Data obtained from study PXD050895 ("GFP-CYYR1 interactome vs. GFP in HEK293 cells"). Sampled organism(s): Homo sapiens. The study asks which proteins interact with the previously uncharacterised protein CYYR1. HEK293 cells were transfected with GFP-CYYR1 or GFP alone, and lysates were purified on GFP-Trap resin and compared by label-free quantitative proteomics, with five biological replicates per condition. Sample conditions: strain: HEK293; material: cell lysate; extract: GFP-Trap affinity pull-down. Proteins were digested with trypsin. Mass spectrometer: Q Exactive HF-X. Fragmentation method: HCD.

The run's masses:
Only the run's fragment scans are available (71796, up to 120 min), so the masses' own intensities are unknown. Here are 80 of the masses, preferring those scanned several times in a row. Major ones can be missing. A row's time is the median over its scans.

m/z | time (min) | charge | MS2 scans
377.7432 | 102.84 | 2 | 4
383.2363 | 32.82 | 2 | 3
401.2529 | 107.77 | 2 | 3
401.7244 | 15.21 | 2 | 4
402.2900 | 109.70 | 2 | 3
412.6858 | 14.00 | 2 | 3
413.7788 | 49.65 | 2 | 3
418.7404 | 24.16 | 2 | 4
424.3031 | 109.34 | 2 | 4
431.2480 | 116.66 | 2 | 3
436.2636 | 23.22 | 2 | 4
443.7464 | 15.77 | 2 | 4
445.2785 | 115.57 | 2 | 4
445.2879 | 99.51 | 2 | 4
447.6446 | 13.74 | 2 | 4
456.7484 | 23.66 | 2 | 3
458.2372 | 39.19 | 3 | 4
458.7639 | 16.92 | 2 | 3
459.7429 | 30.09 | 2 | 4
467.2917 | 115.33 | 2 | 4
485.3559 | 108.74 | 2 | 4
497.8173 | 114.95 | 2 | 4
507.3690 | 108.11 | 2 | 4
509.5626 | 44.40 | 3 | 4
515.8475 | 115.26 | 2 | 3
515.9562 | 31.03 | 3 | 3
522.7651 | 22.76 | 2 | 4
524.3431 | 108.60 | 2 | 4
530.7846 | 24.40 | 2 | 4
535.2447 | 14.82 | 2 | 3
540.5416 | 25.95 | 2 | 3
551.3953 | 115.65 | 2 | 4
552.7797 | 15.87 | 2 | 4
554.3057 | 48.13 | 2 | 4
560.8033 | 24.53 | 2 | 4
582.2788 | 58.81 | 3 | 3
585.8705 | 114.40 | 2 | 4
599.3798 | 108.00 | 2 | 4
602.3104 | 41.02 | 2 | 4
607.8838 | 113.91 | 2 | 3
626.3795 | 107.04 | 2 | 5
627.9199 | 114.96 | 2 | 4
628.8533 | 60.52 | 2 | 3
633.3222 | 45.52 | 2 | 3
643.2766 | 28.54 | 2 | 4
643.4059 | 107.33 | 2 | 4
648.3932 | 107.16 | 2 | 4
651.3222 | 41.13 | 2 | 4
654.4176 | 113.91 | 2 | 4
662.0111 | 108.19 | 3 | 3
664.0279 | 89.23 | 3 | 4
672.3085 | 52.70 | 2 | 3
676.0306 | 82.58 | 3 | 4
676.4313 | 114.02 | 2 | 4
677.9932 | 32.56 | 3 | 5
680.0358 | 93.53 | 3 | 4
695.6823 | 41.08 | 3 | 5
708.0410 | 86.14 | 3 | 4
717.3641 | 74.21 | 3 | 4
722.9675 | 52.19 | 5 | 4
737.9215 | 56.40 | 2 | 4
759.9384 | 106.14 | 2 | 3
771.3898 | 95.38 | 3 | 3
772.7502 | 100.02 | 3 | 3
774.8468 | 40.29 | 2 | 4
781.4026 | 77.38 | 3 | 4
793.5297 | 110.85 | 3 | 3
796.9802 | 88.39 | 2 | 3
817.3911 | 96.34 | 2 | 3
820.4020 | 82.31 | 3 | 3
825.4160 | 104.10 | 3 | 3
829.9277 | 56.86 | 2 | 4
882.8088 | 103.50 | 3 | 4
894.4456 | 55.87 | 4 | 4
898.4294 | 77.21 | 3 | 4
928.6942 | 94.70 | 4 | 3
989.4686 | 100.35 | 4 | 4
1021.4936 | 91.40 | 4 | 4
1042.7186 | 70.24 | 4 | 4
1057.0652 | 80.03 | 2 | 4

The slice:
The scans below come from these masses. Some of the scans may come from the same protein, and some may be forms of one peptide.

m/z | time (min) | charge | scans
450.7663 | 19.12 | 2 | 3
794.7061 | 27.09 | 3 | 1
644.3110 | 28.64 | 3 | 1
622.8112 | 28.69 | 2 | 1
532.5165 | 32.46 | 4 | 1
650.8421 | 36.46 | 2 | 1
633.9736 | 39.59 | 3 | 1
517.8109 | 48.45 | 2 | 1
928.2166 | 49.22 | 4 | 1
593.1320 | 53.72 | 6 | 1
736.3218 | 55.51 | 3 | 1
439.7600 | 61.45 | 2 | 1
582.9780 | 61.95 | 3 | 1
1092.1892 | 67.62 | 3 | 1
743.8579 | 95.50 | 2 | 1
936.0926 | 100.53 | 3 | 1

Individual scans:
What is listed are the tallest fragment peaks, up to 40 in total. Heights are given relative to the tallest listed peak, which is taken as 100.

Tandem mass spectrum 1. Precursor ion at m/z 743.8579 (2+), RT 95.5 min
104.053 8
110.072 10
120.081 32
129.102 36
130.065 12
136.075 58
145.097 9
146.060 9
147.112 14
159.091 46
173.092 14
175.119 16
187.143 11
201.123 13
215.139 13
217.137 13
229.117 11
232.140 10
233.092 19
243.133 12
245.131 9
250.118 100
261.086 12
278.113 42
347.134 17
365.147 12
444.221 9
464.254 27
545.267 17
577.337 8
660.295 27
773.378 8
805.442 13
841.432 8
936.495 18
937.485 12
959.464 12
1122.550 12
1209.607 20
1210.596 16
What each peak is:
* 104.053 = Imm-M
* 129.102 = y1-H2O
* 136.075 = Imm-Y
* 147.112 = y1
* 159.091 = Imm-W
* 187.143 = int(IT-CO)
* 201.123 = int(DI-CO)
* 215.139 = int(IT)
* 229.117 = int(DI)
* 233.092 = y2-NH3
* 250.118 = y2
* 261.086 = b2-NH3
* 278.113 = b2
* 347.134 = b3-H2O
* 365.147 = b3
* 464.254 = y4
* 577.337 = y5
* 805.442 = y7
* 936.495 = y8
* 1122.550 = y9
* 1209.607 = y10
Best match: NYSWMDIITICK
Certainty: 99%
Lower-ranked matches: none

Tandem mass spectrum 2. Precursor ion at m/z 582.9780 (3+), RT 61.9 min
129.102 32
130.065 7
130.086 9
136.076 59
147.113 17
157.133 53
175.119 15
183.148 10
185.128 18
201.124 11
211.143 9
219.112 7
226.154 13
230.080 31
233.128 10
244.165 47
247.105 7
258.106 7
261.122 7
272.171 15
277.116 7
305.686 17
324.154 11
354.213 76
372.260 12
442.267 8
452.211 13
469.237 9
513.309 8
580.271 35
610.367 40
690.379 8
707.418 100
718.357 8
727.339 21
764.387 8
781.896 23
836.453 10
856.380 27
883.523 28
What each peak is:
* 157.133 = a2
* 175.119 = y1
* 183.148 = int(LP-CO)
* 185.128 = b2
* 211.143 = int(LP)
* 258.106 = int(EQ)
* 272.171 = y2
* 277.116 = int(FE)
* 305.686 = y5^2
* 324.154 = int(PPE)
* 354.213 = y6^2
* 452.211 = int(PPEQ)
* 513.309 = y4
* 580.271 = int(PPEQQ)
* 610.367 = y5
* 707.418 = y6
* 727.339 = int(PPEQQF)
* 764.387 = b7
* 781.896 = y13^2
* 836.453 = y7
Best match: ALPPEQQFEPPLQPR
Certainty: 99%
Lower-ranked matches: none

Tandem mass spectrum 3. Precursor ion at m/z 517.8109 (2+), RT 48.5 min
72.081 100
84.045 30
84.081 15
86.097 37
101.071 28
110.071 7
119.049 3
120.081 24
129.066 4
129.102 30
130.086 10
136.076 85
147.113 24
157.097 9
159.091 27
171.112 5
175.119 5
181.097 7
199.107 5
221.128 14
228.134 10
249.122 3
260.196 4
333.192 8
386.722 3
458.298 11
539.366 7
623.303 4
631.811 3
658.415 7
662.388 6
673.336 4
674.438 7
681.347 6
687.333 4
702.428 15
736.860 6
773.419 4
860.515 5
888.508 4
What each peak is:
* 72.081 = Imm-V
* 84.081 = Imm-K-NH3
* 86.097 = Imm-L/I
* 129.102 = y1-H2O
* 130.086 = y1-NH3
* 136.076 = Imm-Y
* 147.113 = y1
* 157.097 = int(GV)
* 159.091 = Imm-W
* 171.112 = int(LG)
* 333.192 = y2
* 539.366 = b5
* 674.438 = a6
* 702.428 = b6
* 860.515 = a7
* 888.508 = b7
Best match: RLGVLYWK
Certainty: 90%
Lower-ranked matches: none

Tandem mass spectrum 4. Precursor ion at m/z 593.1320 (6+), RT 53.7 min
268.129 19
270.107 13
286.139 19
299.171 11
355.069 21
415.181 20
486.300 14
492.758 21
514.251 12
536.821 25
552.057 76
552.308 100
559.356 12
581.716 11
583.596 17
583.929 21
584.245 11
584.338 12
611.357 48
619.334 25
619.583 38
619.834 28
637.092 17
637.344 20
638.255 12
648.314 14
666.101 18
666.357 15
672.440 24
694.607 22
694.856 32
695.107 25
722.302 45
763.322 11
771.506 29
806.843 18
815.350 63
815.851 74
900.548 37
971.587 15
What each peak is:
* 299.171 = b3
* 611.357 = y11^2
* 648.314 = b5
Best match: VQAWYMDDAPGDPRQPHRPDPGRPVGLEQLR
Certainty: 60%
Lower-ranked matches: none

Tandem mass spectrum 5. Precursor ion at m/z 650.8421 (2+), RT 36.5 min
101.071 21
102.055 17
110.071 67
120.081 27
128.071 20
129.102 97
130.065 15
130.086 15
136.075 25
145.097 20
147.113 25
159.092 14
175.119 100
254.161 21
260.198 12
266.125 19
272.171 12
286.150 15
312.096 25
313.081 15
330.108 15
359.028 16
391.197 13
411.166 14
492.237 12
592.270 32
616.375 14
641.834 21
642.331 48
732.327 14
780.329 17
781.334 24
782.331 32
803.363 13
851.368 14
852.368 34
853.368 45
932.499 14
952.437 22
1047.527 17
What each peak is:
* 101.071 = Imm-Q
* 175.119 = y1
* 254.161 = b2
* 286.150 = y2-NH3
* 616.375 = y5
* 641.834 = parent-H2O^2
* 642.331 = parent-NH3^2
* 932.499 = y8
* 1047.527 = y9
Best match: PRDNMASLIQR
Certainty: 90%
Lower-ranked matches: none

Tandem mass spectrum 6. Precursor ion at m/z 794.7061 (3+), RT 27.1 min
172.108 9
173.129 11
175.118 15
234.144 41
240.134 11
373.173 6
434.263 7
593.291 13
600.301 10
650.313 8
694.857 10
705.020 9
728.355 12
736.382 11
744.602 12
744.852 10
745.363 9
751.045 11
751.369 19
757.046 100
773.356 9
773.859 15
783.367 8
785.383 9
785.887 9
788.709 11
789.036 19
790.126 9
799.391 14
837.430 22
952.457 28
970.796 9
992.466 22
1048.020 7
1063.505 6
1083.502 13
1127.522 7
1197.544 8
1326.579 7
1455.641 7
What each peak is:
* 234.144 = y2
* 240.134 = b2-H2O
* 373.173 = b3
* 434.263 = y4
* 593.291 = b10^2
* 600.301 = b5
* 650.313 = b11^2
* 728.355 = b6
* 736.382 = y7
* 773.356 = b13^2
* 773.859 = b13^2 iso1
* 783.367 = y14-H2O^2
* 788.709 = parent-H2O^3
* 789.036 = parent-NH3^3
* 799.391 = b7
* 837.430 = y8
* 952.457 = y9
* 1083.502 = y10
* 1127.522 = y20^2
* 1197.544 = y11
* 1326.579 = y12
* 1455.641 = y13
Best match: KEDNIQAKEENMDTSNTSISK
Certainty: 99%
Lower-ranked matches: none

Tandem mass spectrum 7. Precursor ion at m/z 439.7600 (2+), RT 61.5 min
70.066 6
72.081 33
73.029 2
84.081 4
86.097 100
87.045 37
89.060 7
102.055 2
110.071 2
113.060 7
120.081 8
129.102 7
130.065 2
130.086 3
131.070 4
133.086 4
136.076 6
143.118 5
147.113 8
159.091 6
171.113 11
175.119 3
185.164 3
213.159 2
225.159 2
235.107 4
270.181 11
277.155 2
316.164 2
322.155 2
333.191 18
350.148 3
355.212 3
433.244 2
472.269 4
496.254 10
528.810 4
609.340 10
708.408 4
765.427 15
What each peak is:
* 72.081 = Imm-V
* 84.081 = Imm-K-NH3
* 86.097 = Imm-L/I
* 129.102 = y1-H2O
* 130.086 = y1-NH3
* 136.076 = Imm-Y
* 143.118 = a2
* 147.113 = y1
* 159.091 = Imm-W
* 171.113 = b2
* 185.164 = int(VL-CO)
* 213.159 = int(VL)
* 270.181 = b3
* 277.155 = int(LY)
* 316.164 = y2-NH3
* 322.155 = int(YW-CO)
* 333.191 = y2
* 350.148 = int(YW)
* 433.244 = int(GVLY)
* 496.254 = y3
* 609.340 = y4
* 708.408 = y5
* 765.427 = y6
Best match: LGVLYWK
Certainty: 99%
Lower-ranked matches: none

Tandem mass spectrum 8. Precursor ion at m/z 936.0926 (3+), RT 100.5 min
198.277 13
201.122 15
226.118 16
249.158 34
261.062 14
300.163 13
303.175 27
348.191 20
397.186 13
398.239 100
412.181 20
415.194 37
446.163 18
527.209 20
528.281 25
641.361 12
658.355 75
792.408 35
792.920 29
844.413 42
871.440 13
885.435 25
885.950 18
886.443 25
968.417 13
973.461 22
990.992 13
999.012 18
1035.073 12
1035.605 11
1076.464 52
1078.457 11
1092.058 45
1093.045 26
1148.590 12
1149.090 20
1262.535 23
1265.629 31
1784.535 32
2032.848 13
What each peak is:
* 201.122 = a2
* 226.118 = int(PQ)
* 397.186 = b3-H2O
* 398.239 = y4
* 412.181 = int(PQAD)
* 415.194 = b3
* 527.209 = int(PQADD)
* 528.281 = b4
* 641.361 = b5
* 658.355 = y6
* 844.413 = y8
* 871.440 = b7
* 968.417 = y17^2
* 973.461 = y9
* 1076.464 = y10
* 1262.535 = y11
* 1265.629 = b11-NH3
Best match: EVWLLETPQADDFWCEGEPYPGPK
Certainty: 90%
Lower-ranked matches: none

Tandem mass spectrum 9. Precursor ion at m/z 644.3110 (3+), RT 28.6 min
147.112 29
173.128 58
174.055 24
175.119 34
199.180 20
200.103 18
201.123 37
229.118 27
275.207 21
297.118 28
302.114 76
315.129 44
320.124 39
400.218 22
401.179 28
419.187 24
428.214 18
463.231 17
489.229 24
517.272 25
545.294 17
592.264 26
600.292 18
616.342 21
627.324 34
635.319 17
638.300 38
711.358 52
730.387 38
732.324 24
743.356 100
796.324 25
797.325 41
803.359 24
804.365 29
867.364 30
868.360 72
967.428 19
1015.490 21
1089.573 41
What each peak is:
* 147.112 = y1
* 315.129 = b4-H2O
* 428.214 = b5-H2O
* 600.292 = b12^2
* 638.300 = y11^2
* 711.358 = y13-CH4SO^2
* 743.356 = y13^2
Best match: SGTSIPLHDHPGMHGM[Oxidation]LK
Certainty: 40%
Lower-ranked matches: SGTSIPLHDHPGM[Oxidation]HGMLK - 15%
Localization is not certain.

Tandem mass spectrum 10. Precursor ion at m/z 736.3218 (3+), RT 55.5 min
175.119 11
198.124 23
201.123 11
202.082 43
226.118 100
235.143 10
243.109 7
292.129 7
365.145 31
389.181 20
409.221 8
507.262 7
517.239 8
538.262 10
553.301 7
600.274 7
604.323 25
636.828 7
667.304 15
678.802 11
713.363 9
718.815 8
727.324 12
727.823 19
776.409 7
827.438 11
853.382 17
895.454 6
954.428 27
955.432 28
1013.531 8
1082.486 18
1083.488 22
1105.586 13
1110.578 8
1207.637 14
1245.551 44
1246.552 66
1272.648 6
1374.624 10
What each peak is:
* 243.109 = b2
Best match: NQDDFECVTTLEGHENEVK
Certainty: 60%
Lower-ranked matches: none

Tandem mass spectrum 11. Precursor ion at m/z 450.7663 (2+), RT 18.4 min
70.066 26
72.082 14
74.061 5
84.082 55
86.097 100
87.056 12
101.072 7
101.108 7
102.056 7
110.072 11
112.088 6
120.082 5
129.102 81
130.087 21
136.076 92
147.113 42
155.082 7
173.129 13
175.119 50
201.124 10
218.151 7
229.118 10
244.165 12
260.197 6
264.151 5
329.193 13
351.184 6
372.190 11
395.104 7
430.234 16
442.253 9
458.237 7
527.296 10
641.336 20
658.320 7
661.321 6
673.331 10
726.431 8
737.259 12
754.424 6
What each peak is:
* 84.082 = Imm-K-NH3
* 86.097 = Imm-L/I
* 87.056 = Imm-N
* 101.072 = Imm-Q
* 101.108 = Imm-K
* 102.056 = Imm-E
* 112.088 = Imm-R-NH3
* 129.102 = y1-H2O
* 130.087 = y1-NH3
* 147.113 = y1
* 260.197 = y2
* 264.151 = b4^2
* 442.253 = parent-NH3^2
* 527.296 = b4
* 641.336 = b5
* 726.431 = a6
* 754.424 = b6
Best match: REIQNLK
Certainty: 90%
Lower-ranked matches: none

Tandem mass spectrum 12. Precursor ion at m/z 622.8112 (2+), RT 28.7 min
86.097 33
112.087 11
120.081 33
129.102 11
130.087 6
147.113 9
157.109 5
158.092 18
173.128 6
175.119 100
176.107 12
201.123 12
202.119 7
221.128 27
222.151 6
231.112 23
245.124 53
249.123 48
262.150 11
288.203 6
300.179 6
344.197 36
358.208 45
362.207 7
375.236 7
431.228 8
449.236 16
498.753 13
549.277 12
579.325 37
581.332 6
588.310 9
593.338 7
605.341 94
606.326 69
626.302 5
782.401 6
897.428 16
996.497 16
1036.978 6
What each peak is:
* 120.081 = Imm-F
* 129.102 = y1-H2O
* 130.087 = y1-NH3
* 147.113 = y1
* 221.128 = a2
* 231.112 = b2-H2O
* 249.123 = b2
* 498.753 = y8^2
* 549.277 = y9^2
* 782.401 = y6
* 897.428 = y7
* 996.497 = y8
Best match: FTVDEKNYTK
Certainty: 99%
Lower-ranked matches: none

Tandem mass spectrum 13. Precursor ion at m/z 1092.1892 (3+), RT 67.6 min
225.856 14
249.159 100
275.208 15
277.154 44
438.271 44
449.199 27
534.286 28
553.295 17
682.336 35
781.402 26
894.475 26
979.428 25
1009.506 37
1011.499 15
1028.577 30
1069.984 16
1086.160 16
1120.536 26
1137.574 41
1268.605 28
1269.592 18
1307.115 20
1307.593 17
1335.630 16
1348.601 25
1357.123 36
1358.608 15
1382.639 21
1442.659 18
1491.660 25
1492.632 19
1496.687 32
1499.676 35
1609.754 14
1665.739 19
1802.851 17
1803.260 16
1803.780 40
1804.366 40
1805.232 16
What each peak is:
* 249.159 = a2
* 275.208 = y2
* 277.154 = b2
* 438.271 = y3
* 449.199 = b4
* 553.295 = y4
* 682.336 = y5
* 781.402 = y6
* 894.475 = y7
* 1009.506 = y8
* 1086.160 = parent-H2O^3
* 1120.536 = y9-NH3
* 1137.574 = y9
* 1268.605 = y10
* 1335.630 = b12
* 1348.601 = y23-NH3^2
* 1357.123 = y23^2
* 1382.639 = y11
* 1491.660 = b26-H2O^2
* 1496.687 = y12
* 1499.676 = y26^2
* 1609.754 = y13
* 1665.739 = b15
Best match: YLDGLTAERTSQNSELNNMQDLVEDYKK
Certainty: 99%
Lower-ranked matches: none

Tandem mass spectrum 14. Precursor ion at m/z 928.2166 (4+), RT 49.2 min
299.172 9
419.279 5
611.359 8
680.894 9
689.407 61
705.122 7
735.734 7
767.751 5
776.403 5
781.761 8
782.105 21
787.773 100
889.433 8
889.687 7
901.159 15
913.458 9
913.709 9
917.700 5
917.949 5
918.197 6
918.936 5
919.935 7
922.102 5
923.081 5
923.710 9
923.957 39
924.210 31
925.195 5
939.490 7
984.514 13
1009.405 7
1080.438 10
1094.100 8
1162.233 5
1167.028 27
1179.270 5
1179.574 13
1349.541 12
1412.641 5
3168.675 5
What each peak is:
* 299.172 = b3
* 680.894 = y12-NH3^2
* 689.407 = y12^2
* 787.773 = y20^3
* 901.159 = y24^3
* 923.710 = parent-H2O^4
* 923.957 = parent-NH3^4
* 924.210 = parent-NH3^4 iso1
* 939.490 = y25^3
* 1009.405 = b8
* 1080.438 = b9
* 1167.028 = b20^2
* 1179.270 = b31^3
* 1349.541 = b12
Best match: VQAWYMDDAPGDPRQPHRPDPGRPVGLEQLRR
Certainty: 60%
Lower-ranked matches: none

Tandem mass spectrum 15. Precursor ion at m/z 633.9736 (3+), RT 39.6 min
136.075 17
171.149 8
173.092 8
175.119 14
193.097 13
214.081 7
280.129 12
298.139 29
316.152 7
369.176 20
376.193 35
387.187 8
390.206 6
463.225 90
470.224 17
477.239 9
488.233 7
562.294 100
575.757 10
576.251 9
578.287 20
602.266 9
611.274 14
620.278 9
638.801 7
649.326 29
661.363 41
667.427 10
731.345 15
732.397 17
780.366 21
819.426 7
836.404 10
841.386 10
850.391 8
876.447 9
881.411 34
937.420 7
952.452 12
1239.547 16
What each peak is:
* 175.119 = y1
* 376.193 = y4
* 463.225 = y5
* 562.294 = y6
* 575.757 = b14-H2O^2
* 576.251 = b14-NH3^2
* 611.274 = b15-H2O^2
* 620.278 = b15^2
* 661.363 = y7
* 732.397 = y8
* 819.426 = y9
* 836.404 = y18^2
* 850.391 = b10
* 876.447 = y10
* 937.420 = b11
* 1239.547 = b15
Best match: GGGGGGFRGFSSGSAVVSGGSR
Certainty: 99%
Lower-ranked matches: none

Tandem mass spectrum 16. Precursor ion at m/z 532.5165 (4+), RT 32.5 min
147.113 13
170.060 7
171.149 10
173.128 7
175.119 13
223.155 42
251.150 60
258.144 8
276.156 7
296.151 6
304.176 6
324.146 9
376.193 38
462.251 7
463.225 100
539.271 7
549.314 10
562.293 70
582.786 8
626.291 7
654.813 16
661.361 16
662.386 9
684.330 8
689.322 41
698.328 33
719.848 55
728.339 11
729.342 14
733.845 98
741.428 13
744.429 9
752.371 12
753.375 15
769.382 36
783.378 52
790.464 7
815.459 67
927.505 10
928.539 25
What each peak is:
* 175.119 = y1
* 258.144 = int(SAV)
* 376.193 = y4
* 463.225 = y5
* 539.271 = b12^2
* 562.293 = y6
* 582.786 = b13^2
* 654.813 = b15^2
* 661.361 = y7
* 689.322 = b16-H2O^2
* 698.328 = b16^2
* 733.845 = b17^2
* 783.378 = b18^2
Best match: GRGGGGGGFR[Methyl]GFSSGSAVVSGGSR
Certainty: 20%
Lower-ranked matches: GR[Methyl]GGGGGGFRGFSSGSAVVSGGSR - 15%
Localization is not certain.

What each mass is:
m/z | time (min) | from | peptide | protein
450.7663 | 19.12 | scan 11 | REIQNLK | PRKAA1 (or a close relative)
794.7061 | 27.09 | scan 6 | KEDNIQAKEENMDTSNTSISK | LARP7
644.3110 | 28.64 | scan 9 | SGTSIPLHDHPGMHGM[Oxidation]LK (only a guess) | ADO, if the peptide is right
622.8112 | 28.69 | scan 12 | FTVDEKNYTK | ADI1
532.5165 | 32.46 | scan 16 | GRGGGGGGFR[Methyl]GFSSGSAVVSGGSR (only a guess) | KRT2 (or a close relative), a contaminant, if the peptide is right
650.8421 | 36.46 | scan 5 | PRDNMASLIQR | ADO
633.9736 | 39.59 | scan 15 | GGGGGGFRGFSSGSAVVSGGSR | KRT2 (or a close relative), a contaminant
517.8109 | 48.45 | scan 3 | RLGVLYWK | ADI1
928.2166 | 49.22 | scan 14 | VQAWYMDDAPGDPRQPHRPDPGRPVGLEQLRR (uncertain) | ADI1, if the peptide is right
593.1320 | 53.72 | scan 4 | VQAWYMDDAPGDPRQPHRPDPGRPVGLEQLR (uncertain) | ADI1, if the peptide is right
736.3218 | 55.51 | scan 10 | NQDDFECVTTLEGHENEVK (uncertain) | CIAO1, if the peptide is right
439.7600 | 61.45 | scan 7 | LGVLYWK | ADI1
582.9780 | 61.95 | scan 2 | ALPPEQQFEPPLQPR | ADO
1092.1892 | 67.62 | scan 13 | YLDGLTAERTSQNSELNNMQDLVEDYKK | KRT2 (or a close relative), a contaminant
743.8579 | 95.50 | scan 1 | NYSWMDIITICK | ADI1
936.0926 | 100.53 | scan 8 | EVWLLETPQADDFWCEGEPYPGPK | ADO

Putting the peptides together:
- Scans 1, 3, 7 and 12: 4 peptides of Acireductone dioxygenase (ADI1, Q9BV57). These scans cover residues 33-40, 60-71 and 135-144 of its 179 residues. Scans 4 and 14 may belong here too.
- Scans 2, 5 and 8: 3 peptides of 2-aminoethanethiol dioxygenase (ADO, Q96SZ5). These scans cover residues 2-12, 146-160 and 244-267 of its 270 residues. Scan 9 may belong here too.
- Scans 13 and 15: 2 peptides of Keratin, type II cytoskeletal 2 epidermal (KRT2, P35908), a common contaminant. These scans cover residues 13-34 and 239-266 of its 639 residues. Scan 16 may belong here too.